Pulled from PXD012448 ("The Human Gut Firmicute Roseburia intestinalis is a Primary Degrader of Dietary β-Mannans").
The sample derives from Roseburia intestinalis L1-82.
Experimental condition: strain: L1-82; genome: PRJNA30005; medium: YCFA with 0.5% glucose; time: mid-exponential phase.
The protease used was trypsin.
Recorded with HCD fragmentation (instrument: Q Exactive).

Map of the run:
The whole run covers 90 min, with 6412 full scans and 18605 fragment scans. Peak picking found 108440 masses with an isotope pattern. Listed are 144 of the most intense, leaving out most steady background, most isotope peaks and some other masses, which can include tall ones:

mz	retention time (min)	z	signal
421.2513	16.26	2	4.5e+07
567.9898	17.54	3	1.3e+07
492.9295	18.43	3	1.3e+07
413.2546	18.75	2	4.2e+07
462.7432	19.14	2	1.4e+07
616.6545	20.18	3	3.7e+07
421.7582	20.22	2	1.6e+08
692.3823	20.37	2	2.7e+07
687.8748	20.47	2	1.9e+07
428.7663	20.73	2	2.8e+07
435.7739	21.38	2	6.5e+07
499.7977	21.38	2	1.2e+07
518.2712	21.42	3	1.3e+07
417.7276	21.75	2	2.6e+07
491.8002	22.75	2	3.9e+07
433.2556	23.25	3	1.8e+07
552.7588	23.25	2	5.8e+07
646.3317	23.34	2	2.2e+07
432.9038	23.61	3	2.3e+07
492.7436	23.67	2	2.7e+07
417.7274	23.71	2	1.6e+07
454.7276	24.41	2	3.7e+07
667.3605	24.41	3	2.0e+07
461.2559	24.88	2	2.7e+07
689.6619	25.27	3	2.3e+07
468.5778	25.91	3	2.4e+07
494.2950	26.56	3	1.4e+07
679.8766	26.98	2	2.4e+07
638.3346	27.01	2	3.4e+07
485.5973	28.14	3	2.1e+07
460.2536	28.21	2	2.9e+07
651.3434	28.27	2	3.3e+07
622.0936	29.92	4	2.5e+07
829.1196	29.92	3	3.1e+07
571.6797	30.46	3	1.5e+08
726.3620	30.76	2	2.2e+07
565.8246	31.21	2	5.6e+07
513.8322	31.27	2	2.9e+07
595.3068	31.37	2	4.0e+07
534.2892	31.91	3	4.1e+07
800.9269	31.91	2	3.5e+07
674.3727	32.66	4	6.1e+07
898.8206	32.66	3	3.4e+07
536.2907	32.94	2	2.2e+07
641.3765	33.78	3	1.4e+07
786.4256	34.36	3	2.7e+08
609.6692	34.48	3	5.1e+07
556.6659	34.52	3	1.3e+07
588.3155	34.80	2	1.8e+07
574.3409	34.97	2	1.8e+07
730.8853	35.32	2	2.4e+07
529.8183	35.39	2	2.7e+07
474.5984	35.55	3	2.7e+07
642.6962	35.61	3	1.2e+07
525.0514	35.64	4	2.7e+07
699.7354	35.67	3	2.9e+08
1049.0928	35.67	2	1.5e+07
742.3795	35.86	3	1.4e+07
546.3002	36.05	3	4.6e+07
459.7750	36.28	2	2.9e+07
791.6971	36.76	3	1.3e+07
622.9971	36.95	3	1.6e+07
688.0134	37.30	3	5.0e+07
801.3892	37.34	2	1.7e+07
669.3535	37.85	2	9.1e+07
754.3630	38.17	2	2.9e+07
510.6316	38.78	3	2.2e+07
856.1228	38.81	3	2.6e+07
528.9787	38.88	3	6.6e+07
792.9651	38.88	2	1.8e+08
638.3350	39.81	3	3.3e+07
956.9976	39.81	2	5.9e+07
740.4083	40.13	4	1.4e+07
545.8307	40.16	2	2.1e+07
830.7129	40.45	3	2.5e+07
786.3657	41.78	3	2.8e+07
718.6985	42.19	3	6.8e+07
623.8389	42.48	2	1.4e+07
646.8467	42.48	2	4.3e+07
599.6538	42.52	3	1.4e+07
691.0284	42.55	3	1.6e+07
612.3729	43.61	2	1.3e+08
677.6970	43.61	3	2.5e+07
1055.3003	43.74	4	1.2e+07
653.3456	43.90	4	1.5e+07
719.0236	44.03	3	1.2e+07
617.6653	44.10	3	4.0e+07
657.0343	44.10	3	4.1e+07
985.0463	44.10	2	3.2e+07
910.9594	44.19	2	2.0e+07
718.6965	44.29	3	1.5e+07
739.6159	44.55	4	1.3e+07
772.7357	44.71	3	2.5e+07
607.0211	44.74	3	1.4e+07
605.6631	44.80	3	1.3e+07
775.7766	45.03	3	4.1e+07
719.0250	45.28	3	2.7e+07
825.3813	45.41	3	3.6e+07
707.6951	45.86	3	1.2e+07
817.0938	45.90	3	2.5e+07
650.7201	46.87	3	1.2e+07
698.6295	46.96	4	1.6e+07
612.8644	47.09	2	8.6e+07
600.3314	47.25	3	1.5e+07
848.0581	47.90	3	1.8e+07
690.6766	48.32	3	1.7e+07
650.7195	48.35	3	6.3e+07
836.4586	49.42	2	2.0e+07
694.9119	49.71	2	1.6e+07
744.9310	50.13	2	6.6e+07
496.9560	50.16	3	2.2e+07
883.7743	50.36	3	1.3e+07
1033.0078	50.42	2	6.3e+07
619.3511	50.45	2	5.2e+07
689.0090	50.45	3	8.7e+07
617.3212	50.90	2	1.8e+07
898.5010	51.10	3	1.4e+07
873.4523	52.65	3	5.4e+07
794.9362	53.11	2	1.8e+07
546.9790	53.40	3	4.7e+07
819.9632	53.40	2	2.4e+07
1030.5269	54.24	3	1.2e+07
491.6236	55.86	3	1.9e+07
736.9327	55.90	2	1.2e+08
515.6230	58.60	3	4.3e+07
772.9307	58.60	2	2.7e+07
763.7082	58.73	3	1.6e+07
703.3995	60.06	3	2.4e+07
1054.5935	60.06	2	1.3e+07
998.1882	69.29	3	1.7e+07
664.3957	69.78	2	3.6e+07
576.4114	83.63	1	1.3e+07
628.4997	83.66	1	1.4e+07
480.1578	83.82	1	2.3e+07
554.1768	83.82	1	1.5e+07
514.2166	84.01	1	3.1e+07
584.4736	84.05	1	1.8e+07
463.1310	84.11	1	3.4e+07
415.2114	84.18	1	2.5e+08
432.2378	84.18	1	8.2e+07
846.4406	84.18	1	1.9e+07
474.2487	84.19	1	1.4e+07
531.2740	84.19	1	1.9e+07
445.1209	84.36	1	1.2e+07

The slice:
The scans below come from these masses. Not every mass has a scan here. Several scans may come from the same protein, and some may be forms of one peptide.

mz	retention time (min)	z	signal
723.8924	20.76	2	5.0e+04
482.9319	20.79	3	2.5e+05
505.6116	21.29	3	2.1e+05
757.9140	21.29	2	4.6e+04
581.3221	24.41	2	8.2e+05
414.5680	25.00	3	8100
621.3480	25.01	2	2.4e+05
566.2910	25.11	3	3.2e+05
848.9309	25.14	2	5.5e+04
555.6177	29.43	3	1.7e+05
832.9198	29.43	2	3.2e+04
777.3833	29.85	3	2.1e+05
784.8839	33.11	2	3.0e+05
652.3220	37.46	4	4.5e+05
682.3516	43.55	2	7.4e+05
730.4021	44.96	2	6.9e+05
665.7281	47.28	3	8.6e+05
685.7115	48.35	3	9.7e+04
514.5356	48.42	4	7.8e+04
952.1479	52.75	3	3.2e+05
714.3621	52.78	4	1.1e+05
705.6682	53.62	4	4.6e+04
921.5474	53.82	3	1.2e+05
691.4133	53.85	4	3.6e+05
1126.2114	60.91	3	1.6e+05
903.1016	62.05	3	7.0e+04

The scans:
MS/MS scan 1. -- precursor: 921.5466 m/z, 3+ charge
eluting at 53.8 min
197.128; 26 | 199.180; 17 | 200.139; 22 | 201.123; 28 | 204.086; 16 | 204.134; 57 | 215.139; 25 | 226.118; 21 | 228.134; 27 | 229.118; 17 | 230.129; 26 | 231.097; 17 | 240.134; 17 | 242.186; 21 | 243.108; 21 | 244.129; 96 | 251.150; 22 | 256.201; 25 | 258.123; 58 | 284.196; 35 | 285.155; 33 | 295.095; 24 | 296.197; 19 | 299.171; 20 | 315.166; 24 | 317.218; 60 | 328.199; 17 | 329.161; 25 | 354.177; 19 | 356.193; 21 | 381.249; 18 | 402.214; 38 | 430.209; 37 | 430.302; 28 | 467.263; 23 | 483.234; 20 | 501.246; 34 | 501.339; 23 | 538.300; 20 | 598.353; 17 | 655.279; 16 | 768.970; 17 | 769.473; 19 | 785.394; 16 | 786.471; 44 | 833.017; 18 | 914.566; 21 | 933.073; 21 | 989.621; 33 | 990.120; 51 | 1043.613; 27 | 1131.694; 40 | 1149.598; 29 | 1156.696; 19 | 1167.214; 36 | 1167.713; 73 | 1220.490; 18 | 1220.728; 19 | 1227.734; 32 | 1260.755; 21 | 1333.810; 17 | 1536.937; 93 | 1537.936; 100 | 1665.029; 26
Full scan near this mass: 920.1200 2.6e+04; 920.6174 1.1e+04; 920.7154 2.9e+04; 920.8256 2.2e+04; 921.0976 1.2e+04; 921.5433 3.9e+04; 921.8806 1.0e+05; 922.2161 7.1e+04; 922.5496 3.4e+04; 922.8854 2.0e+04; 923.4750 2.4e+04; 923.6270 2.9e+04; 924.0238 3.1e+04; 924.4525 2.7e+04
Top candidate: TAAWAGNILSIKPVIAIEKGEVAILGK
Estimated probability: 0.99
Protein: EDD domain protein, DegV family (ROSINTL182_06269, C7G8P3)
Peak assignments: 204.134 -> y2, 317.218 -> y3, 430.302 -> y4, 501.339 -> y5, 786.471 -> y8, 914.566 -> y9, 1043.613 -> y10, 1156.696 -> y11, 1227.734 -> y12, 1536.937 -> y15, 768.970 -> y15^2+, 1665.029 -> y16, 833.017 -> y16^2+, 933.073 -> y18^2+, 989.621 -> y19^2+, 1131.694 -> y22^2+, 1167.214 -> y23^2+, 244.129 -> b3, 430.209 -> b4, 501.246 -> b5, 785.394 -> b8, 226.118 -> b3-18, 483.234 -> b5-18, 655.279 -> b7-17, 402.214 -> a4, 197.128 -> internal-PV, 200.139 -> internal-NI-28, 201.123 -> internal-LS, 228.134 -> internal-NI, 229.118 -> internal-EV, 230.129 -> internal-AW-28, 242.186 -> internal-IK, 243.108 -> internal-AGN, 258.123 -> internal-AW, 284.196 -> internal-VIA, 285.155 -> internal-GNI, 315.166 -> internal-EKG, 329.161 -> internal-AAW, 356.193 -> internal-AGNI, 381.249 -> internal-PVIA, 769.473 -> y15^2+ iso1, 990.120 -> y19^2+ iso1, 1167.713 -> y23^2+ iso1, 1537.936 -> y15 iso1

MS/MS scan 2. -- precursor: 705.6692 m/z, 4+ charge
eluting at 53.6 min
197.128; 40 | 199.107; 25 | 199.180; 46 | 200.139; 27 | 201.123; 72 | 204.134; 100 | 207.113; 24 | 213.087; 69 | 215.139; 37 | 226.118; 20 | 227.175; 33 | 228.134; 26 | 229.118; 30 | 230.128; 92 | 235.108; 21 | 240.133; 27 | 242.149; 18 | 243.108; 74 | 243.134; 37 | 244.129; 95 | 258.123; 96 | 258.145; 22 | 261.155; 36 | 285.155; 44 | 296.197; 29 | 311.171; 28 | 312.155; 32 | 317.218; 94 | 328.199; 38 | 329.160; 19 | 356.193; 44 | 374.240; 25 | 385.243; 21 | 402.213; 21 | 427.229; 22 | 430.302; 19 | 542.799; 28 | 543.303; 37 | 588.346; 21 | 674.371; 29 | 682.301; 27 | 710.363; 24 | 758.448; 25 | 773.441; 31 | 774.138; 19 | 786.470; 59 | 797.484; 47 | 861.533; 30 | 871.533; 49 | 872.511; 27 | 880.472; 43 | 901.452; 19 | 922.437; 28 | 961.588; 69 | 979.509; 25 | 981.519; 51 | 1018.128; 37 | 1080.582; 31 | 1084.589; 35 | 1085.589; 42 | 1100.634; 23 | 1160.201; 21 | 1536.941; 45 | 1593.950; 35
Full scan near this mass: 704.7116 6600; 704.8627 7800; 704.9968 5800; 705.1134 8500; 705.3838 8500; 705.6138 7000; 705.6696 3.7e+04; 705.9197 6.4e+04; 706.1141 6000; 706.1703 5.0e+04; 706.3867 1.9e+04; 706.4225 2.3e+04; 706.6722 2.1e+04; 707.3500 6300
Top candidate: TAAWAGNILSIKPVIAIEK[+57.0215]GEVAILGK
Estimated probability: 0.35
Protein: EDD domain protein, DegV family (ROSINTL182_06269, C7G8P3), if the peptide is right
Peak assignments: 204.134 -> y2, 317.218 -> y3, 430.302 -> y4, 786.470 -> y8, 1100.634 -> y10, 1593.950 -> y15, 797.484 -> y15^2+, 861.533 -> y16^2+, 961.588 -> y18^2+, 1018.128 -> y19^2+, 1160.201 -> y22^2+, 244.129 -> b3, 226.118 -> b3-18, 880.472 -> b9-18, 1080.582 -> b11-18, 243.108 -> internal-AGN, 285.155 -> internal-GNI, 329.160 -> internal-AAW, 356.193 -> internal-AGNI

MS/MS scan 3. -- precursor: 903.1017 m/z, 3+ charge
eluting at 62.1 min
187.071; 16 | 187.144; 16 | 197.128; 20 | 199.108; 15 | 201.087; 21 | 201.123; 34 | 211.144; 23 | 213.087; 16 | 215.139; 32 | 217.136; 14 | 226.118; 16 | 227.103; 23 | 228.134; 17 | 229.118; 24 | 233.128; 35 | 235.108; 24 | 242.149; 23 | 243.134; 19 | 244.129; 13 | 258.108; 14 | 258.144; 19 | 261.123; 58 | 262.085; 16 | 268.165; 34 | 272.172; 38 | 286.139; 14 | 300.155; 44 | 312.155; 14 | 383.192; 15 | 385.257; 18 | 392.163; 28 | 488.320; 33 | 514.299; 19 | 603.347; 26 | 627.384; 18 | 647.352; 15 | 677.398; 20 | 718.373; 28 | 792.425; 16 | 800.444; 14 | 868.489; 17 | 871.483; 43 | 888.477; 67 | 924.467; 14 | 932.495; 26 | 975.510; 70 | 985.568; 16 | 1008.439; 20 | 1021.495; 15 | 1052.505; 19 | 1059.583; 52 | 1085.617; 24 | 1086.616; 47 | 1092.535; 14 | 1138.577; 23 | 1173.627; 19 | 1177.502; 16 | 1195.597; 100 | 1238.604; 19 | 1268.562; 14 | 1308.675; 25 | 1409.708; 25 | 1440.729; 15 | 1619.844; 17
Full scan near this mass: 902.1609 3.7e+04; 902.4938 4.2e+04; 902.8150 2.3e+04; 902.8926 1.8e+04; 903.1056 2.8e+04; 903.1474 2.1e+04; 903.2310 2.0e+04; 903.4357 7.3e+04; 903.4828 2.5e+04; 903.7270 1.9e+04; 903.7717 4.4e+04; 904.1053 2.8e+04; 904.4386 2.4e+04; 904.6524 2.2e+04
Top candidate: NKN[+0.9840]GIDFSMPYMLGYSGLDDSLLR
Estimated probability: 0.50
Competing matches: N[+0.9840]KNGIDFSMPYMLGYSGLDDSLLR, probability 0.35
Protein: EDD domain protein, DegV family (ROSINTL182_06269, C7G8P3)
Peak assignments (best match): 488.320 -> y4, 603.347 -> y5, 718.373 -> y6, 888.477 -> y8, 975.510 -> y9, 1138.577 -> y10, 1195.597 -> y11, 1308.675 -> y12, 1008.439 -> b9, 1268.562 -> b11, 226.118 -> b2-17, 258.144 -> internal-SGL, 286.139 -> internal-N[+0.9840]GI, 392.163 -> internal-MPY

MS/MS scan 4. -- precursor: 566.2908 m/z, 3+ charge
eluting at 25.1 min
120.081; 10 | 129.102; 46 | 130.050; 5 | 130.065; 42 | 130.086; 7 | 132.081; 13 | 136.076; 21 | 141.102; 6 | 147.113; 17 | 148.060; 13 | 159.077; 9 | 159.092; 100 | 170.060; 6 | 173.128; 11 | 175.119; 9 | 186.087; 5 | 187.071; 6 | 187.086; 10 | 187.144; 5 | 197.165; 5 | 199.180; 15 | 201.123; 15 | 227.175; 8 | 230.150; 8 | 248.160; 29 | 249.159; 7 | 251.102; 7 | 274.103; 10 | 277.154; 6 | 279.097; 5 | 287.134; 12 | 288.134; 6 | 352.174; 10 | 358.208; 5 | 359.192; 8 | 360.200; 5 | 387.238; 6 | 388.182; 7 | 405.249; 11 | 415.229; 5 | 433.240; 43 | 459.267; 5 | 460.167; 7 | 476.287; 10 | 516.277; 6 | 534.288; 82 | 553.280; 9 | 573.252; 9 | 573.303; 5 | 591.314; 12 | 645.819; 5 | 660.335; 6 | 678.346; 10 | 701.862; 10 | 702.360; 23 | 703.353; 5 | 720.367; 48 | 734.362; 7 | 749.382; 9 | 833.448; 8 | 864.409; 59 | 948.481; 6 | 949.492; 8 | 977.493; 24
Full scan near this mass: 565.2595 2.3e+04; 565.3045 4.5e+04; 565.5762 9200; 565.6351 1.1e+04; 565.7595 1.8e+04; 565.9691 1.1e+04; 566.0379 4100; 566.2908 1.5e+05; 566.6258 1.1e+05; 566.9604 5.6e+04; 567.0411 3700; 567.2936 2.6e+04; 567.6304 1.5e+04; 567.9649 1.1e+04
Top candidate: KYIADSADLWTGQTK
Estimated probability: 0.99
Protein: EDD domain protein, DegV family (ROSINTL182_06269, C7G8P3)
Peak assignments: 147.113 -> y1, 248.160 -> y2, 433.240 -> y4, 534.288 -> y5, 720.367 -> y6, 833.448 -> y7, 948.481 -> y8, 703.353 -> y13^2+, 405.249 -> b3, 476.287 -> b4, 591.314 -> b5, 678.346 -> b6, 749.382 -> b7, 864.409 -> b8, 977.493 -> b9, 129.102 -> y1-18, 130.086 -> y1-17, 230.150 -> y2-18, 358.208 -> y3-18, 359.192 -> y3-17, 415.229 -> y4-18, 516.277 -> y5-18, 702.360 -> y6-18, 352.174 -> y6-17^2+, 387.238 -> b3-18, 573.303 -> b5-18, 660.335 -> b6-18, 949.492 -> a9, 159.077 -> internal-SA, 186.087 -> internal-GQ, 187.071 -> internal-AD, 249.159 -> internal-YI-28, 274.103 -> internal-ADS, 277.154 -> internal-YI, 287.134 -> internal-TGQ, 288.134 -> internal-WT, 388.182 -> internal-TGQT, 136.076 -> immonium Y, 159.092 -> immonium W

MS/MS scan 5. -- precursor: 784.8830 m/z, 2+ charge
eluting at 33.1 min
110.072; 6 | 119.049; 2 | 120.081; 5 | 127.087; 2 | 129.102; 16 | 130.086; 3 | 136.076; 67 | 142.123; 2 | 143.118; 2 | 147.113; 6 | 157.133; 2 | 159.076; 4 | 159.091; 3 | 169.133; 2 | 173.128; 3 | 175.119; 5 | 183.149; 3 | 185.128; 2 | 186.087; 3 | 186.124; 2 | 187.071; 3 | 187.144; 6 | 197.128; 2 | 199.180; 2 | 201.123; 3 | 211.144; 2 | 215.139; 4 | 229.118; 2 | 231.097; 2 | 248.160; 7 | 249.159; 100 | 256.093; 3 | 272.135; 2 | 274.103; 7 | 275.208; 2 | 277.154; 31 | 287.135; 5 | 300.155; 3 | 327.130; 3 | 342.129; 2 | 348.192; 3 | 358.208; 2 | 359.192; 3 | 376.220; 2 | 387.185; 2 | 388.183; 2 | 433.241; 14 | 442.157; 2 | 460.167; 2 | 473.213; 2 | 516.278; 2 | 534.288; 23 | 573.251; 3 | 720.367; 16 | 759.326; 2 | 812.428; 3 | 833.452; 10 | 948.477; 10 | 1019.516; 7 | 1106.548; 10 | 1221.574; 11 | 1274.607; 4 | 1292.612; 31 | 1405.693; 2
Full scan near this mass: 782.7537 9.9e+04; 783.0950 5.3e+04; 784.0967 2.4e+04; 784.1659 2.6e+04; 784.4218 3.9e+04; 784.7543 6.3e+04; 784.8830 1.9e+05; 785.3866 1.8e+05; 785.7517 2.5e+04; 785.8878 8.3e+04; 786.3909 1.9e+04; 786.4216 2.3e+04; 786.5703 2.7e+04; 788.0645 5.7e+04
Relative to scan 4, the neutral mass is about 128.10 Da lighter. Shared peaks include that scan's y1, y2, y4, y5, y6, y7 and y8. Shifted by that mass: that scan's b3 to 277.154 (b2 here), b4 to 348.192 (b3 here).
Top candidate: YIADSADLWTGQTK
Estimated probability: 0.99
Protein: EDD domain protein, DegV family (ROSINTL182_06269, C7G8P3)
Peak assignments: 147.113 -> y1, 248.160 -> y2, 376.220 -> y3, 433.241 -> y4, 534.288 -> y5, 720.367 -> y6, 833.452 -> y7, 948.477 -> y8, 1019.516 -> y9, 1106.548 -> y10, 1221.574 -> y11, 1292.612 -> y12, 1405.693 -> y13, 277.154 -> b2, 348.192 -> b3, 129.102 -> y1-18, 130.086 -> y1-17, 358.208 -> y3-18, 359.192 -> y3-17, 516.278 -> y5-18, 1274.607 -> y12-18, 249.159 -> a2, 157.133 -> internal-IA-28, 159.076 -> internal-SA, 185.128 -> internal-IA, 186.087 -> internal-GQ, 187.071 -> internal-AD, 201.123 -> internal-DL-28, 229.118 -> internal-DL, 256.093 -> internal-ADS-18, 274.103 -> internal-ADS, 287.135 -> internal-TGQ, 300.155 -> internal-IAD, 387.185 -> internal-IADS, 388.183 -> internal-TGQT, 473.213 -> internal-WTGQ, 136.076 -> immonium Y, 159.091 -> immonium W

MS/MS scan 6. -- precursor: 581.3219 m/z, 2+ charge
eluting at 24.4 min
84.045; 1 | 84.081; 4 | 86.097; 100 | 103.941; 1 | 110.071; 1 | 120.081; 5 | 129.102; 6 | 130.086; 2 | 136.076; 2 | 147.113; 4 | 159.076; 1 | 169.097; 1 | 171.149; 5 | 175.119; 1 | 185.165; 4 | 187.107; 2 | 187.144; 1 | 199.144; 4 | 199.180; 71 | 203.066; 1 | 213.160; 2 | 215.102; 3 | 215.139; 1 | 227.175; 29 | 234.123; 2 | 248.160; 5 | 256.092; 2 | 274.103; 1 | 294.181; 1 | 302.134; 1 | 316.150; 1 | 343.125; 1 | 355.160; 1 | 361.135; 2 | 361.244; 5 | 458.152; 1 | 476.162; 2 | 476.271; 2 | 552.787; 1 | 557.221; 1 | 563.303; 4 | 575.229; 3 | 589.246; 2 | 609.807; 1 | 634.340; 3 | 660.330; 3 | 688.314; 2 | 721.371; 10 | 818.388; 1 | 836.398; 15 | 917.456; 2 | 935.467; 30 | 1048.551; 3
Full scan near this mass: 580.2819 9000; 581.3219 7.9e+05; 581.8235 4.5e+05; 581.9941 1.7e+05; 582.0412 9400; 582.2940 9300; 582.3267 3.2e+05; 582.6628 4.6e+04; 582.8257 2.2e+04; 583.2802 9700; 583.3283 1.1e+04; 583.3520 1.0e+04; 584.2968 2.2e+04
Top candidate: IIVDSASDLTK
Estimated probability: 0.99
Protein: EDD domain protein, DegV family (ROSINTL182_06269, C7G8P3)
Peak assignments: 147.113 -> y1, 248.160 -> y2, 361.244 -> y3, 476.271 -> y4, 563.303 -> y5, 634.340 -> y6, 721.371 -> y7, 836.398 -> y8, 935.467 -> y9, 1048.551 -> y10, 227.175 -> b2, 129.102 -> y1-18, 130.086 -> y1-17, 818.388 -> y8-18, 917.456 -> y9-18, 199.180 -> a2, 159.076 -> internal-SA, 185.165 -> internal-IV-28, 187.107 -> internal-VD-28, 187.144 -> internal-LT-28, 203.066 -> internal-DS, 213.160 -> internal-IV, 215.102 -> internal-VD, 215.139 -> internal-LT, 256.092 -> internal-DSA-18, 274.103 -> internal-DSA, 302.134 -> internal-VDS, 316.150 -> internal-SDL, 361.135 -> internal-DSAS, 84.081 -> immonium K-17, 86.097 -> immonium L/I

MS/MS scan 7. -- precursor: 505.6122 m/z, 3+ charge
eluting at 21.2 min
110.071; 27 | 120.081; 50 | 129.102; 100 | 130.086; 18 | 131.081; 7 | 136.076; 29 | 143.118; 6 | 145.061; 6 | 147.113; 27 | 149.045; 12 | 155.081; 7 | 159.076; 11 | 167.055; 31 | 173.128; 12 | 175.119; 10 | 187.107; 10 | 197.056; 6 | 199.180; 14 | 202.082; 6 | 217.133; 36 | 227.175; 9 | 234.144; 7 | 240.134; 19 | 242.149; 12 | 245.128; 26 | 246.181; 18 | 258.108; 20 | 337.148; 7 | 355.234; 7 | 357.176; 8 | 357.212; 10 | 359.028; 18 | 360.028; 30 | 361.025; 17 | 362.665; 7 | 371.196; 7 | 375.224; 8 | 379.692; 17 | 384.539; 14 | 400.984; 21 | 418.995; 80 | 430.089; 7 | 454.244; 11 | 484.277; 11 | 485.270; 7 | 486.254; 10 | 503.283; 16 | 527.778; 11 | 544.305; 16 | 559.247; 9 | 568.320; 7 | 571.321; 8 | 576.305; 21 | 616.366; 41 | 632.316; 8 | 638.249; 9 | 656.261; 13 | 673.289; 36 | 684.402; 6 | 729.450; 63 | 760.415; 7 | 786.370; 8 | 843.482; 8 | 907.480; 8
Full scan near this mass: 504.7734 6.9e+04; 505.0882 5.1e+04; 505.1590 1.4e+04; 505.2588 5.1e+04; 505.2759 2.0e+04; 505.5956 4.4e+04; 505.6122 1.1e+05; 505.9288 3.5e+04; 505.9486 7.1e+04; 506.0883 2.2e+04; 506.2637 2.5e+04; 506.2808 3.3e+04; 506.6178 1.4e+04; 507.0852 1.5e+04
Top candidate: GSKN[+0.9840]GNNILIQEVK
Estimated probability: 0.85
Competing matches: GSKNGN[+0.9840]NILIQEVK, probability 0.10
Protein: EDD domain protein, DegV family (ROSINTL182_06269, C7G8P3)
Peak assignments (best match): 147.113 -> y1, 246.181 -> y2, 375.224 -> y3, 503.283 -> y4, 616.366 -> y5, 729.450 -> y6, 145.061 -> b2, 559.247 -> b6, 673.289 -> b7, 337.148 -> b7^2+, 786.370 -> b8, 129.102 -> y1-18, 130.086 -> y1-17, 357.212 -> y3-18, 485.270 -> y4-18, 486.254 -> y4-17, 656.261 -> b7-17, 355.234 -> internal-LIQ, 357.176 -> internal-QEV, 484.277 -> internal-LIQE

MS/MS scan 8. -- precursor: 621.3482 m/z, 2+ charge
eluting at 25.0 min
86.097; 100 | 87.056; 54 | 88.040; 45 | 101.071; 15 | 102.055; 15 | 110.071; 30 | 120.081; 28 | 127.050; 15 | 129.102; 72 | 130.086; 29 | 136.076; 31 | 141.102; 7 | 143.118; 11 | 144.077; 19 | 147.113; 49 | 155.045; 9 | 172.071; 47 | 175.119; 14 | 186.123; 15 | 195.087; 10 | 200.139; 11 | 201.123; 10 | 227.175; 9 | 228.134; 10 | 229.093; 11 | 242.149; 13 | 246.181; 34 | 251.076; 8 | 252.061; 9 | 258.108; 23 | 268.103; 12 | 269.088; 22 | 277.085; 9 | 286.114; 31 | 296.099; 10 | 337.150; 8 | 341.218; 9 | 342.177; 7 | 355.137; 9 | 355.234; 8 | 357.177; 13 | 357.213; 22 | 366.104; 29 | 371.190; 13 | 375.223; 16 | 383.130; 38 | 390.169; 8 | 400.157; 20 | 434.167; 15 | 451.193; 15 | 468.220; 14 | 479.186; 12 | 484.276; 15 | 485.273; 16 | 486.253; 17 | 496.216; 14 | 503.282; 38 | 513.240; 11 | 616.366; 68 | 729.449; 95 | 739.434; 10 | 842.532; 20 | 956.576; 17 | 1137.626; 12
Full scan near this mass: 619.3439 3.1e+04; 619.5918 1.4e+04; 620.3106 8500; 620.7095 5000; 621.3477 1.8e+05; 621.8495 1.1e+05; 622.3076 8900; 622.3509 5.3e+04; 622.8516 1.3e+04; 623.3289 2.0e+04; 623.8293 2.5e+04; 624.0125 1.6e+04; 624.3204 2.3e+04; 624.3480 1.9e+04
Compared with scan 7, this peptide measures about 273.13 Da lighter. The peaks in common include scan 7's y1, y2, y3, y4, y5 and y6. Shifted by that mass: that scan's b6 to 286.114 (b3 here), b7 to 400.157 (b4 here), b8 to 513.240 (b5 here).
Top candidate: NGNNILIQEVK
Estimated probability: 0.99
Protein: EDD domain protein, DegV family (ROSINTL182_06269, C7G8P3)
Peak assignments: 147.113 -> y1, 246.181 -> y2, 375.223 -> y3, 503.282 -> y4, 616.366 -> y5, 729.449 -> y6, 842.532 -> y7, 956.576 -> y8, 172.071 -> b2, 286.114 -> b3, 400.157 -> b4, 513.240 -> b5, 129.102 -> y1-18, 130.086 -> y1-17, 357.213 -> y3-18, 485.273 -> y4-18, 486.253 -> y4-17, 155.045 -> b2-17, 268.103 -> b3-18, 269.088 -> b3-17, 383.130 -> b4-17, 496.216 -> b5-17, 87.056 -> a1, 144.077 -> a2, 200.139 -> internal-NI-28, 227.175 -> internal-IL, 228.134 -> internal-NI, 229.093 -> internal-NN, 242.149 -> internal-IQ, 258.108 -> internal-QE, 341.218 -> internal-NIL, 342.177 -> internal-NNI, 355.234 -> internal-LIQ, 357.177 -> internal-QEV, 371.190 -> internal-IQE, 484.276 -> internal-LIQE, 86.097 -> immonium L/I, 101.071 -> immonium Q, 102.055 -> immonium E

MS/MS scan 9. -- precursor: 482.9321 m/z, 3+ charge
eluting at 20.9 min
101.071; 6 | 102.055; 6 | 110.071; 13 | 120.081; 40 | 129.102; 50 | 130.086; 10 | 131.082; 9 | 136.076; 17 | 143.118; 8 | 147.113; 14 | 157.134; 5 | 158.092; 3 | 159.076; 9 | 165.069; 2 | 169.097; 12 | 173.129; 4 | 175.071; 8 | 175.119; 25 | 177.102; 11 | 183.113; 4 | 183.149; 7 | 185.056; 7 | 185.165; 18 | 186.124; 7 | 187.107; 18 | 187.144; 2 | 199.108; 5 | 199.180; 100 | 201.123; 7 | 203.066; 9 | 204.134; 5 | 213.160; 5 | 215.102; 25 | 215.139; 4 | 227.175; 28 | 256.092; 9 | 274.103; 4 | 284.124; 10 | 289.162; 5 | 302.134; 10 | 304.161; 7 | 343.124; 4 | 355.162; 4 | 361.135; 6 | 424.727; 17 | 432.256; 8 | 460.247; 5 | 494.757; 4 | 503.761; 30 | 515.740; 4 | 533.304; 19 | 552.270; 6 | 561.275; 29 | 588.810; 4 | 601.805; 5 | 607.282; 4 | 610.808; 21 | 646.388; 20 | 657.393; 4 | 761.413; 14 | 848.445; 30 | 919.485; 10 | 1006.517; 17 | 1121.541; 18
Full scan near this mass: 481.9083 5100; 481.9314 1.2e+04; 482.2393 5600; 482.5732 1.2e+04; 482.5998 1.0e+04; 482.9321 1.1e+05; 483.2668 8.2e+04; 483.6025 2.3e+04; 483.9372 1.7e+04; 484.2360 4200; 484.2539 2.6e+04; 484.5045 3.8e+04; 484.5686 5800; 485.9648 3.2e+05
Compared with scan 6, this peptide measures about 285.15 Da heavier. Shared peaks include scan 6's b2. Shifted by that mass: scan 6's y1 to 432.256 (y3 here), y2 to 533.304 (y4 here), y3 to 646.388 (y5 here), y4 to 761.413 (y6 here), y5 to 848.445 (y7 here).
Top candidate: IIVDSASDLTKER
Estimated probability: 0.99
Protein: EDD domain protein, DegV family (ROSINTL182_06269, C7G8P3)
Peak assignments: 175.119 -> y1, 304.161 -> y2, 432.256 -> y3, 533.304 -> y4, 646.388 -> y5, 761.413 -> y6, 848.445 -> y7, 424.727 -> y7^2+, 919.485 -> y8, 460.247 -> y8^2+, 1006.517 -> y9, 503.761 -> y9^2+, 1121.541 -> y10, 561.275 -> y10^2+, 610.808 -> y11^2+, 227.175 -> b2, 158.092 -> y1-17, 494.757 -> y9-18^2+, 552.270 -> y10-18^2+, 601.805 -> y11-18^2+, 199.180 -> a2, 131.082 -> internal-SA-28, 159.076 -> internal-SA, 175.071 -> internal-DS-28, 185.056 -> internal-DS-18, 185.165 -> internal-IV-28, 187.107 -> internal-VD-28, 187.144 -> internal-LT-28, 203.066 -> internal-DS, 213.160 -> internal-IV, 215.102 -> internal-VD, 215.139 -> internal-LT, 256.092 -> internal-DSA-18, 274.103 -> internal-DSA, 284.124 -> internal-VDS-18, 302.134 -> internal-VDS, 361.135 -> internal-DSAS, 102.055 -> immonium E

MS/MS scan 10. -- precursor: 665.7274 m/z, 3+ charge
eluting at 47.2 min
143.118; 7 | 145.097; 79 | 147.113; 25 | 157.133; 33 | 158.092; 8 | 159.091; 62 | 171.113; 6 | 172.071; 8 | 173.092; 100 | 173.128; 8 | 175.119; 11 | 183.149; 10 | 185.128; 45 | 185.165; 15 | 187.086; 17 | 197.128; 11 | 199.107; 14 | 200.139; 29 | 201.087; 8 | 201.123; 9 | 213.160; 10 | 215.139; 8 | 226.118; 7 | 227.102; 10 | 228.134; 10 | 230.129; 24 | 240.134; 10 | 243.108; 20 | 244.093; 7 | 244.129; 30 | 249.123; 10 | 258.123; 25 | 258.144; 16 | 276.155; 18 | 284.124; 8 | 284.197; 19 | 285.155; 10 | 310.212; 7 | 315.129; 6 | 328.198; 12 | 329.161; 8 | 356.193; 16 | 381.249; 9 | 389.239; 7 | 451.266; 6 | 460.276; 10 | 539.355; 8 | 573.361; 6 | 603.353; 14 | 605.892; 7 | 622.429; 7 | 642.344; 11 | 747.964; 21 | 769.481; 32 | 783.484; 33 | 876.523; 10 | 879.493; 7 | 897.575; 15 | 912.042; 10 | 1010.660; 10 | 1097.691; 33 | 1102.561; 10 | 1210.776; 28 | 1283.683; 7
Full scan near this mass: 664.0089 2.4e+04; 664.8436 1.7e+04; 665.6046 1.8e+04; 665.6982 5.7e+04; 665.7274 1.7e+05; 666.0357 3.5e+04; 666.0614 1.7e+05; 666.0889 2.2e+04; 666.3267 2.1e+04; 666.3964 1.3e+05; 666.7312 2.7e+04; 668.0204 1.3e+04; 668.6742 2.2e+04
Compared with scan 1, the neutral mass is about 767.46 Da lighter. Recurring here: that scan's b3. Shifted by that mass: that scan's y9 to 147.113 (y1 here), y10 to 276.155 (y2 here), y11 to 389.239 (y3 here), y12 to 460.276 (y4 here), y15 to 769.481 (y7 here).
Top candidate: TAAWAGNILSIKPVIAIEK
Estimated probability: 0.99
Protein: EDD domain protein, DegV family (ROSINTL182_06269, C7G8P3)
Peak assignments: 147.113 -> y1, 276.155 -> y2, 389.239 -> y3, 460.276 -> y4, 573.361 -> y5, 769.481 -> y7, 897.575 -> y8, 1010.660 -> y9, 1097.691 -> y10, 1210.776 -> y11, 605.892 -> y11^2+, 747.964 -> y14^2+, 783.484 -> y15^2+, 876.523 -> y16^2+, 912.042 -> y17^2+, 173.092 -> b2, 244.129 -> b3, 258.144 -> y2-18, 226.118 -> b3-18, 145.097 -> a2, 157.133 -> internal-IA-28, 172.071 -> internal-GN, 173.128 -> internal-LS-28, 185.128 -> internal-IA, 185.165 -> internal-VI-28, 197.128 -> internal-PV, 200.139 -> internal-NI-28, 201.123 -> internal-LS, 213.160 -> internal-VI, 228.134 -> internal-NI, 230.129 -> internal-AW-28, 243.108 -> internal-AGN, 258.123 -> internal-AW, 284.197 -> internal-VIA, 285.155 -> internal-GNI, 310.212 -> internal-PVI, 329.161 -> internal-AAW, 356.193 -> internal-AGNI, 381.249 -> internal-PVIA, 159.091 -> immonium W

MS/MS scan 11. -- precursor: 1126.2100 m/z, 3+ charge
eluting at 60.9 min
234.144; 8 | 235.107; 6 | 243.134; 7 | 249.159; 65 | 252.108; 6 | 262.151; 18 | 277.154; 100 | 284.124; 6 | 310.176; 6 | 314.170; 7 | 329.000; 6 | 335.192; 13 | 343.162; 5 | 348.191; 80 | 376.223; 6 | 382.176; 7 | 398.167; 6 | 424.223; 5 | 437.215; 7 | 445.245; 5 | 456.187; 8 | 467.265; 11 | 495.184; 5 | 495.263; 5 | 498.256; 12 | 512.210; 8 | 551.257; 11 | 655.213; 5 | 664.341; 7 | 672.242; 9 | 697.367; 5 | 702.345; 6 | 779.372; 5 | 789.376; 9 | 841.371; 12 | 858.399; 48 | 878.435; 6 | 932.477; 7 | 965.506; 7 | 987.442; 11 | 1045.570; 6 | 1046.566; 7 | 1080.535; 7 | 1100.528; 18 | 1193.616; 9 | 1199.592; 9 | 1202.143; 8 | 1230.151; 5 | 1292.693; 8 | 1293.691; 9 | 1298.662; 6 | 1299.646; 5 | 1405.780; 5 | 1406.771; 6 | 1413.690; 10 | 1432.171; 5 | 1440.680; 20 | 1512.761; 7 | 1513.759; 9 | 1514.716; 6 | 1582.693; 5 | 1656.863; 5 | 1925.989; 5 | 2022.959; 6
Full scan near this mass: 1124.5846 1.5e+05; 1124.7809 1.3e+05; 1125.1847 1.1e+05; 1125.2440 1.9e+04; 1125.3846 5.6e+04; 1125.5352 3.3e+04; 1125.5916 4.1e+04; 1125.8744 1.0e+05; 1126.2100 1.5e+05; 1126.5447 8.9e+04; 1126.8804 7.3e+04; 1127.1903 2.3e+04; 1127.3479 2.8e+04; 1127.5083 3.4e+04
Top candidate: not identified

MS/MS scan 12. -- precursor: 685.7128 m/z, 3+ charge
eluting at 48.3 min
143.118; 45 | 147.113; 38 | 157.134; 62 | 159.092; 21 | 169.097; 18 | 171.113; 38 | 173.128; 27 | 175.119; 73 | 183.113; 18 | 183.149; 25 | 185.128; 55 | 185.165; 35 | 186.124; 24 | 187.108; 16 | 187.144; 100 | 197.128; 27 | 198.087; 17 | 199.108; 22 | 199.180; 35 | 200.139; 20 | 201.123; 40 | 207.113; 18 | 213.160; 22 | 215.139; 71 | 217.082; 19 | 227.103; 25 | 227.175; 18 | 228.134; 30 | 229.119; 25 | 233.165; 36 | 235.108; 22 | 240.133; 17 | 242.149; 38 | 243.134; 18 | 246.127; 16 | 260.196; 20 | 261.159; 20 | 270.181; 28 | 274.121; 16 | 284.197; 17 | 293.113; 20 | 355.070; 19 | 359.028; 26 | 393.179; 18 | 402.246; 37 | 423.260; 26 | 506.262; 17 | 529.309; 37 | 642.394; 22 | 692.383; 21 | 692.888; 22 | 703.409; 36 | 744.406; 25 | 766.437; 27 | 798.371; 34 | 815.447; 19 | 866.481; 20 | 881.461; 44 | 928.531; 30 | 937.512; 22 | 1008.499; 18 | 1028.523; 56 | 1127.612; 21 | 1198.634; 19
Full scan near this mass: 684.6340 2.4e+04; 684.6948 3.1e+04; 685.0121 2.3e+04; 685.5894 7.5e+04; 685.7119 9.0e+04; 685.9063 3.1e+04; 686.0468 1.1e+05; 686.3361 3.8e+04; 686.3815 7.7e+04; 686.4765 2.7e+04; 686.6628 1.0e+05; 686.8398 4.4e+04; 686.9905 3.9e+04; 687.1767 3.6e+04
Top candidate: K[+14.0157]KDVC[+57.0215]VLAVFDTLEYLK
Estimated probability: 0.85
Protein: EDD domain protein, DegV family (ROSINTL182_06269, C7G8P3)
Peak assignments: 147.113 -> y1, 260.196 -> y2, 423.260 -> y3, 766.437 -> y6, 881.461 -> y7, 1028.523 -> y8, 1198.634 -> y10, 744.406 -> b6, 928.531 -> b8, 506.262 -> y8-17^2+

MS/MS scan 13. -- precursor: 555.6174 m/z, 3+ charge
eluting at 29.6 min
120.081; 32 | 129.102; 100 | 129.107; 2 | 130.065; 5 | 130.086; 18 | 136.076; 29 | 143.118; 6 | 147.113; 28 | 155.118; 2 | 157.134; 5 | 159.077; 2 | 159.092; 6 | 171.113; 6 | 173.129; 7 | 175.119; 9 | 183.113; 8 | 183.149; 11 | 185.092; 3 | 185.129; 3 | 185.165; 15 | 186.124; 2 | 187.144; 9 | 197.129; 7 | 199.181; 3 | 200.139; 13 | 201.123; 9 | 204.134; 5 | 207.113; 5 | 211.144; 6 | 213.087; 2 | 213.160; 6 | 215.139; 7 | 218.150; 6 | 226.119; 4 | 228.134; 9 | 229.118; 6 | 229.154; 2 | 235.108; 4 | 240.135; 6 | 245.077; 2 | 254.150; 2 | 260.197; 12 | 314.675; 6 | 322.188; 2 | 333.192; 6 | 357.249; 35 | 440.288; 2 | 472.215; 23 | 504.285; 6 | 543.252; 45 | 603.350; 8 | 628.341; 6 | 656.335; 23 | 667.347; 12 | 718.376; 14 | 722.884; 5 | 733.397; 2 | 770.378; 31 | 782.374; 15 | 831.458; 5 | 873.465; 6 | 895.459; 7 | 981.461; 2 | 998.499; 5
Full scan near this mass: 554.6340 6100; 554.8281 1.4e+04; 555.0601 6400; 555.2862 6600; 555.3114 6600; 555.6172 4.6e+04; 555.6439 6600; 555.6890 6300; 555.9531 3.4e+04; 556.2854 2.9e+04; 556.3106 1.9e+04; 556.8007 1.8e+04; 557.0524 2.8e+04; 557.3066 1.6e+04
Top candidate: ERADALNLDYM[+15.9949]PLK
Estimated probability: 0.99
Protein: EDD domain protein, DegV family (ROSINTL182_06269, C7G8P3)
Peak assignments: 147.113 -> y1, 260.197 -> y2, 357.249 -> y3, 504.285 -> y4, 667.347 -> y5, 782.374 -> y6, 895.459 -> y7, 472.215 -> b4, 543.252 -> b5, 656.335 -> b6, 770.378 -> b7, 998.499 -> b9, 129.102 -> y1-18, 130.086 -> y1-17, 440.288 -> y4-64, 603.350 -> y5-64, 718.376 -> y6-64, 831.458 -> y7-64, 981.461 -> b9-17, 628.341 -> a6, 157.134 -> internal-AL-28, 183.149 -> internal-PL-28, 185.129 -> internal-AL, 200.139 -> internal-LN-28, 201.123 -> internal-LD-28, 211.144 -> internal-PL, 228.134 -> internal-LN, 229.118 -> internal-LD, 136.076 -> immonium Y

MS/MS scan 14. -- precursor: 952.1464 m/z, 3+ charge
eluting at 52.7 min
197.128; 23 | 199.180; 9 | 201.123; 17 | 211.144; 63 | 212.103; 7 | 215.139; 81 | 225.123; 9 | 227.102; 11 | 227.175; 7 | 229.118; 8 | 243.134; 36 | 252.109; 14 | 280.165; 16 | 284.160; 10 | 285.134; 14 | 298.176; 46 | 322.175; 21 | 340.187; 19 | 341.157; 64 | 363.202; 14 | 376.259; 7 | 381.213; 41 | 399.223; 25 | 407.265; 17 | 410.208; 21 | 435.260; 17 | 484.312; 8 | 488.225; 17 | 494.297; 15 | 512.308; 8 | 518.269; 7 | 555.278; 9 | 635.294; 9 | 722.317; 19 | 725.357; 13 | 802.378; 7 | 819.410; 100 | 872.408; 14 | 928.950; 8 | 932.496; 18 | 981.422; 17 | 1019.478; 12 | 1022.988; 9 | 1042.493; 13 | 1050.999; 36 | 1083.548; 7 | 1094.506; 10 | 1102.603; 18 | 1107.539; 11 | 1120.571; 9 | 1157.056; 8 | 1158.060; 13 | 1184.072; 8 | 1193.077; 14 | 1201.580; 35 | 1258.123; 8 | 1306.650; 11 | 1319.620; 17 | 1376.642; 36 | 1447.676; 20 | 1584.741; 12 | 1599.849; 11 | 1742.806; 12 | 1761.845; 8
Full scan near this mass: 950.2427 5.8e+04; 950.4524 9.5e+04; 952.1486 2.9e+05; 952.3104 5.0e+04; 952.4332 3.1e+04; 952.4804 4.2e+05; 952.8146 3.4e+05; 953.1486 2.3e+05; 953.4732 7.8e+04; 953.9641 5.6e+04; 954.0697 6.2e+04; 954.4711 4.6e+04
Top candidate: ELPISTIGSTIGTHAGPGAIC[+57.0215]VSFFHNA
Estimated probability: 0.99
Protein: EDD domain protein, DegV family (ROSINTL182_06269, C7G8P3)
Peak assignments: 341.157 -> y3, 488.225 -> y4, 635.294 -> y5, 981.422 -> y8, 1094.506 -> y9, 1319.620 -> y12, 1376.642 -> y13, 1447.676 -> y14, 1584.741 -> y15, 1742.806 -> y17, 1050.999 -> y21^2+, 1107.539 -> y22^2+, 1158.060 -> y23^2+, 1201.580 -> y24^2+, 1258.123 -> y25^2+, 1306.650 -> y26^2+, 243.134 -> b2, 340.187 -> b3, 1042.493 -> y21-17^2+, 1193.077 -> y24-17^2+, 225.123 -> b2-18, 322.175 -> b3-18, 435.260 -> b4-18, 215.139 -> a2, 201.123 -> internal-IS, 211.144 -> internal-LP, 212.103 -> internal-GPG, 252.109 -> internal-HN, 280.165 -> internal-PIS-18, 285.134 -> internal-FH, 298.176 -> internal-PIS, 399.223 -> internal-PIST, 512.308 -> internal-PISTI

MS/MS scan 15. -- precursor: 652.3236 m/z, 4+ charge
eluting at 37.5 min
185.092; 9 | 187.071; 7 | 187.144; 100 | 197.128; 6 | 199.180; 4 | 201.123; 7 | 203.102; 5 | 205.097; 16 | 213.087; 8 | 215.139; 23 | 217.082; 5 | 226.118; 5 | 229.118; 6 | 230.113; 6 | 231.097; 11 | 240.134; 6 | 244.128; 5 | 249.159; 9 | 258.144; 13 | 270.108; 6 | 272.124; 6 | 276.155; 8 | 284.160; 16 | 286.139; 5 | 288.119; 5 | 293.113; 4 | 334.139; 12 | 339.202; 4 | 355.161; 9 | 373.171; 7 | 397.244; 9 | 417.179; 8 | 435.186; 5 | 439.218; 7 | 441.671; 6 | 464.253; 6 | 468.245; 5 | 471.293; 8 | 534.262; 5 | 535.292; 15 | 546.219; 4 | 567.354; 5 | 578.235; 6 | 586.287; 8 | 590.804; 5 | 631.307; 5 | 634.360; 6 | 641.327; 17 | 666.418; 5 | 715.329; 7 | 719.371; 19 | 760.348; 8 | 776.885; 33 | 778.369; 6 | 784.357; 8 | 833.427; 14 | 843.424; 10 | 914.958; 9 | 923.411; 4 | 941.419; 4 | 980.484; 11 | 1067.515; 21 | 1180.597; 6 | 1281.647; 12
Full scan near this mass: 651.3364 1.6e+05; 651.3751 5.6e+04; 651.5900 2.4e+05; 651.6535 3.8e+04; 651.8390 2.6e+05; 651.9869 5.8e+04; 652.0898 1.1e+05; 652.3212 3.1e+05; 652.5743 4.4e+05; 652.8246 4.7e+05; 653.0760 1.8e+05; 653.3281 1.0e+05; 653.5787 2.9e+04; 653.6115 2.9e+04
Top candidate: TIFGETEYLDGVTISHKEFYEK
Estimated probability: 0.99
Protein: EDD domain protein, DegV family (ROSINTL182_06269, C7G8P3)
Peak assignments: 276.155 -> y2, 439.218 -> y3, 586.287 -> y4, 715.329 -> y5, 843.424 -> y6, 980.484 -> y7, 1067.515 -> y8, 534.262 -> y8^2+, 1180.597 -> y9, 590.804 -> y9^2+, 1281.647 -> y10, 641.327 -> y10^2+, 719.371 -> y12^2+, 776.885 -> y13^2+, 833.427 -> y14^2+, 914.958 -> y15^2+, 215.139 -> b2, 941.419 -> b8, 258.144 -> y2-18, 197.128 -> b2-18, 760.348 -> b7-18, 923.411 -> b8-18, 187.144 -> a2, 187.071 -> internal-GE, 201.123 -> internal-VT, 203.102 -> internal-ET-28, 205.097 -> internal-FG, 213.087 -> internal-ET-18, 229.118 -> internal-LD, 231.097 -> internal-ET, 270.108 -> internal-GET-18, 272.124 -> internal-DGV, 286.139 -> internal-LDG, 288.119 -> internal-GET, 293.113 -> internal-EY, 334.139 -> internal-FGE, 373.171 -> internal-DGVT, 435.186 -> internal-FGET
Probably mixed in: SPVILGVSEGAGKYM[+15.9949]TGFGTVAAM[+15.9949]VK (4+), giving 185.092 -> b2, 284.160 -> b3, 397.244 -> b4, 464.253 -> y4, 535.292 -> y5, 634.360 -> y6, 666.418 -> b7

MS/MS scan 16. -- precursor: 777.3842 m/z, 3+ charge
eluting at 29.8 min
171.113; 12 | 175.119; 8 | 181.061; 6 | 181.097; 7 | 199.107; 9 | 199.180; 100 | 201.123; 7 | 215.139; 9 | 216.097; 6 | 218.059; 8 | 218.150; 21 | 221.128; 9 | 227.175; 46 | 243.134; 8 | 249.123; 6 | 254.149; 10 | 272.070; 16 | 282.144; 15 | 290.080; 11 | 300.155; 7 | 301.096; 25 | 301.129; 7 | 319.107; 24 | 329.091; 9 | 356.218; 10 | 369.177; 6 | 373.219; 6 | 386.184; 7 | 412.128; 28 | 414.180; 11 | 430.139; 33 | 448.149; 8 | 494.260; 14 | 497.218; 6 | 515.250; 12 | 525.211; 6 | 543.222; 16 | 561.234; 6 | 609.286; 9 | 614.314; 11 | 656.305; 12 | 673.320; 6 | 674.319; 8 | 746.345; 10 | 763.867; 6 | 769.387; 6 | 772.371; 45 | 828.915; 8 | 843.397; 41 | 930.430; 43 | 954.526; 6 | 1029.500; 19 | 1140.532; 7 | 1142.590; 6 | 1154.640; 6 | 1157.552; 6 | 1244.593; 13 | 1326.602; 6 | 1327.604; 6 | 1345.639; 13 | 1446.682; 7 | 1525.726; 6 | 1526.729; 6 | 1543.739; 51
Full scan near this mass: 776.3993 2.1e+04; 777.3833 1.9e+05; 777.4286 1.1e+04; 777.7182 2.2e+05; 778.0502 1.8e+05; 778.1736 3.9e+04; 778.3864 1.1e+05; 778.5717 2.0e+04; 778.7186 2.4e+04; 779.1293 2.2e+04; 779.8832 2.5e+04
Top candidate: LIEC[+57.0215]GTIPTTSQVSPHDFEAK
Estimated probability: 0.99
Protein: EDD domain protein, DegV family (ROSINTL182_06269, C7G8P3)
Peak assignments: 218.150 -> y2, 494.260 -> y4, 609.286 -> y5, 746.345 -> y6, 843.397 -> y7, 930.430 -> y8, 1029.500 -> y9, 515.250 -> y9^2+, 1157.552 -> y10, 1244.593 -> y11, 1345.639 -> y12, 673.320 -> y12^2+, 1446.682 -> y13, 1543.739 -> y14, 772.371 -> y14^2+, 828.915 -> y15^2+, 227.175 -> b2, 356.218 -> b3, 674.319 -> b6, 201.123 -> y2-17, 1140.532 -> y10-17, 1525.726 -> y14-18, 656.305 -> b6-18, 769.387 -> b7-18, 199.180 -> a2, 171.113 -> internal-PT-28, 181.097 -> internal-PT-18, 199.107 -> internal-PT, 215.139 -> internal-TI, 216.097 -> internal-SQ, 218.059 -> internal-C[+57.0215]G, 243.134 -> internal-IE, 272.070 -> internal-EC[+57.0215]-18, 282.144 -> internal-PTT-18, 290.080 -> internal-EC[+57.0215], 300.155 -> internal-PTT, 301.096 -> internal-C[+57.0215]GT-18, 319.107 -> internal-C[+57.0215]GT, 448.149 -> internal-EC[+57.0215]GT, 614.314 -> internal-PTTSQV, 1526.729 -> y14-18 iso1

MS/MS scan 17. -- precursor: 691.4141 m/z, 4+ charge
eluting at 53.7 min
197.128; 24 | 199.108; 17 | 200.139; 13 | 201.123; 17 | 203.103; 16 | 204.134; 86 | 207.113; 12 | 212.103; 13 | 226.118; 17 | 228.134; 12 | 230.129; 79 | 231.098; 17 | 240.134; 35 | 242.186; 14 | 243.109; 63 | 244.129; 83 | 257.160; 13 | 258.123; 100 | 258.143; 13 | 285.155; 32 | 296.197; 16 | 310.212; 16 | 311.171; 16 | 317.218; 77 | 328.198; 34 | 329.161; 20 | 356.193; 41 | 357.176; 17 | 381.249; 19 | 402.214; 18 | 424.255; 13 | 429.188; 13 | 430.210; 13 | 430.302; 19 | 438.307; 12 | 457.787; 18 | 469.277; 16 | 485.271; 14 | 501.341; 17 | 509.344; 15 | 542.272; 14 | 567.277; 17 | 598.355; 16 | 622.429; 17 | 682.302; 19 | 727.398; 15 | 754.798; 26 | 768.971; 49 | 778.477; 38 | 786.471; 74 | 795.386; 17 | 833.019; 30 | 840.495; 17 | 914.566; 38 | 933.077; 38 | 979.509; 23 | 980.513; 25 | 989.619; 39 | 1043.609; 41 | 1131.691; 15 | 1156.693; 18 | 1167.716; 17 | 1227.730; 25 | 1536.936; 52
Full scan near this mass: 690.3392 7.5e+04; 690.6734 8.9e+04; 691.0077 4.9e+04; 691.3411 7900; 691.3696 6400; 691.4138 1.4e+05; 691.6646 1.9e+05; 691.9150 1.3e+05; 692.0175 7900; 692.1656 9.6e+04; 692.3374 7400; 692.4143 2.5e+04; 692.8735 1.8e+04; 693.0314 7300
The same neutral mass as scan 1, in a different charge state and at about the same time. Shared peaks include that scan's y11, y12, y15, y15^2+, y16^2+, y18^2+, y19^2+ and y22^2+.
Top candidate: TAAWAGNILSIKPVIAIEKGEVAILGK
Estimated probability: 0.99
Protein: EDD domain protein, DegV family (ROSINTL182_06269, C7G8P3)
Peak assignments: 204.134 -> y2, 317.218 -> y3, 430.302 -> y4, 501.341 -> y5, 786.471 -> y8, 914.566 -> y9, 457.787 -> y9^2+, 1043.609 -> y10, 1156.693 -> y11, 1227.730 -> y12, 1536.936 -> y15, 768.971 -> y15^2+, 833.019 -> y16^2+, 933.077 -> y18^2+, 989.619 -> y19^2+, 1131.691 -> y22^2+, 754.798 -> y22^3+, 778.477 -> y23^3+, 840.495 -> y24^3+, 244.129 -> b3, 430.210 -> b4, 226.118 -> b3-18, 402.214 -> a4, 197.128 -> internal-PV, 200.139 -> internal-NI-28, 201.123 -> internal-LS, 228.134 -> internal-NI, 230.129 -> internal-AW-28, 240.134 -> internal-EK-18, 242.186 -> internal-IK, 243.109 -> internal-AGN, 258.123 -> internal-AW, 258.143 -> internal-EK, 285.155 -> internal-GNI, 310.212 -> internal-PVI, 329.161 -> internal-AAW, 356.193 -> internal-AGNI, 357.176 -> internal-GEVA, 381.249 -> internal-PVIA, 429.188 -> internal-WAGN, 438.307 -> internal-IKPV

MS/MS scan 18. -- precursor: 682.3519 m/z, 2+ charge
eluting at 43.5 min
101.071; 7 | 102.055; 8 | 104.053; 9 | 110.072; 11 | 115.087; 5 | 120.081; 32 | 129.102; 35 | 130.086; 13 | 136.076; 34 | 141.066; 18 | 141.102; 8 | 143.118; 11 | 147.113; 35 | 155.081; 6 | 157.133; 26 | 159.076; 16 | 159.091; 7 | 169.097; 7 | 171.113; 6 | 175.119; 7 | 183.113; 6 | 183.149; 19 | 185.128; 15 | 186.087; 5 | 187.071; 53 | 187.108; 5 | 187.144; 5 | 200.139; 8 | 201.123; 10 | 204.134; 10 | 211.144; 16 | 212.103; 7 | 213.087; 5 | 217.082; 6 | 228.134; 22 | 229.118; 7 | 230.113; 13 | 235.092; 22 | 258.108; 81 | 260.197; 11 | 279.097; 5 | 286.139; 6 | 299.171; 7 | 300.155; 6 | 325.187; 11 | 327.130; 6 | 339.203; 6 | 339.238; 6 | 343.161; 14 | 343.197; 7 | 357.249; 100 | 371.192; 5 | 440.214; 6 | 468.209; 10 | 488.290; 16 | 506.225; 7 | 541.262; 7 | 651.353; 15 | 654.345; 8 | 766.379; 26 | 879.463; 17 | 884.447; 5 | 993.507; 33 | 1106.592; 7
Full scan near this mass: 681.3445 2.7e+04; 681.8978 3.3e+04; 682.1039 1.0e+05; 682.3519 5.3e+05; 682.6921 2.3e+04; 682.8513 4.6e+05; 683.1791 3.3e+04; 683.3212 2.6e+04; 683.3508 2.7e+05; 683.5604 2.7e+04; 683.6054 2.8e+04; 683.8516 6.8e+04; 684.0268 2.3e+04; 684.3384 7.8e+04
Relative to scan 13, the neutral mass is about 301.14 Da lighter. Shared peaks include that scan's y1, y2 and y3.
Top candidate: ADALNLDYMPLK
Estimated probability: 0.99
Protein: EDD domain protein, DegV family (ROSINTL182_06269, C7G8P3)
Peak assignments: 147.113 -> y1, 260.197 -> y2, 357.249 -> y3, 488.290 -> y4, 651.353 -> y5, 766.379 -> y6, 879.463 -> y7, 993.507 -> y8, 1106.592 -> y9, 187.071 -> b2, 258.108 -> b3, 371.192 -> b4, 129.102 -> y1-18, 130.086 -> y1-17, 339.238 -> y3-18, 468.209 -> b5-17, 159.076 -> a2, 230.113 -> a3, 343.197 -> a4, 157.133 -> internal-AL-28, 183.149 -> internal-PL-28, 185.128 -> internal-AL, 200.139 -> internal-LN-28, 201.123 -> internal-LD-28, 211.144 -> internal-PL, 228.134 -> internal-LN, 229.118 -> internal-LD, 279.097 -> internal-DY, 299.171 -> internal-ALN, 300.155 -> internal-DAL, 343.161 -> internal-NLD, 506.225 -> internal-NLDY, 104.053 -> immonium M, 136.076 -> immonium Y

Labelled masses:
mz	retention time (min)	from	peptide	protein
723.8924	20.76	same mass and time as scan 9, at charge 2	IIVDSASDLTKER	EDD domain protein, DegV family (C7G8P3)
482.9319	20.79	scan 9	IIVDSASDLTKER	EDD domain protein, DegV family (C7G8P3)
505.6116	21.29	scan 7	GSKN[+0.9840]GNNILIQEVK (site uncertain)	EDD domain protein, DegV family (C7G8P3)
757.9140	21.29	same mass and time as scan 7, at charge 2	GSKN[+0.9840]GNNILIQEVK (site uncertain)	EDD domain protein, DegV family (C7G8P3)
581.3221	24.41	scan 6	IIVDSASDLTK	EDD domain protein, DegV family (C7G8P3)
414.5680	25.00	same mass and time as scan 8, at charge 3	NGNNILIQEVK	EDD domain protein, DegV family (C7G8P3)
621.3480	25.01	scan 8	NGNNILIQEVK	EDD domain protein, DegV family (C7G8P3)
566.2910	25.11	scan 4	KYIADSADLWTGQTK	EDD domain protein, DegV family (C7G8P3)
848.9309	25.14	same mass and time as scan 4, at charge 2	KYIADSADLWTGQTK	EDD domain protein, DegV family (C7G8P3)
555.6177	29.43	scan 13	ERADALNLDYM[+15.9949]PLK	EDD domain protein, DegV family (C7G8P3)
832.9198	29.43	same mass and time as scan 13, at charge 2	ERADALNLDYM[+15.9949]PLK	EDD domain protein, DegV family (C7G8P3)
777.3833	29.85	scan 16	LIEC[+57.0215]GTIPTTSQVSPHDFEAK	EDD domain protein, DegV family (C7G8P3)
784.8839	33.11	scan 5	YIADSADLWTGQTK	EDD domain protein, DegV family (C7G8P3)
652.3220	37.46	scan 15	TIFGETEYLDGVTISHKEFYEK	EDD domain protein, DegV family (C7G8P3)
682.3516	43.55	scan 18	ADALNLDYMPLK	EDD domain protein, DegV family (C7G8P3)
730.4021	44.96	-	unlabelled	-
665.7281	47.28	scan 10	TAAWAGNILSIKPVIAIEK	EDD domain protein, DegV family (C7G8P3)
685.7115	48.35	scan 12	K[+14.0157]KDVC[+57.0215]VLAVFDTLEYLK	EDD domain protein, DegV family (C7G8P3)
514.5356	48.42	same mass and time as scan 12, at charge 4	K[+14.0157]KDVC[+57.0215]VLAVFDTLEYLK	EDD domain protein, DegV family (C7G8P3)
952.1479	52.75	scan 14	ELPISTIGSTIGTHAGPGAIC[+57.0215]VSFFHNA	EDD domain protein, DegV family (C7G8P3)
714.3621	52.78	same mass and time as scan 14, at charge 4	ELPISTIGSTIGTHAGPGAIC[+57.0215]VSFFHNA	EDD domain protein, DegV family (C7G8P3)
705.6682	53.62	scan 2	TAAWAGNILSIKPVIAIEK[+57.0215]GEVAILGK (only a guess)	EDD domain protein, DegV family (C7G8P3), if the peptide is right
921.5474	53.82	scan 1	TAAWAGNILSIKPVIAIEKGEVAILGK	EDD domain protein, DegV family (C7G8P3)
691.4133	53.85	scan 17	TAAWAGNILSIKPVIAIEKGEVAILGK	EDD domain protein, DegV family (C7G8P3)
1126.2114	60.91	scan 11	unlabelled	-
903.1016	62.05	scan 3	NKN[+0.9840]GIDFSMPYMLGYSGLDDSLLR (site uncertain)	EDD domain protein, DegV family (C7G8P3)

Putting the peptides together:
- Scans 1, 3, 4, 5, 6, 7, 8, 9, 10, 12, 13, 14, 15, 16, 17 and 18: 15 peptides of EDD domain protein, DegV family (ROSINTL182_06269, C7G8P3). These scans cover residues 17-84, 162-178, 186-212 and 215-295 of its 295 residues. Scan 2 may belong here too.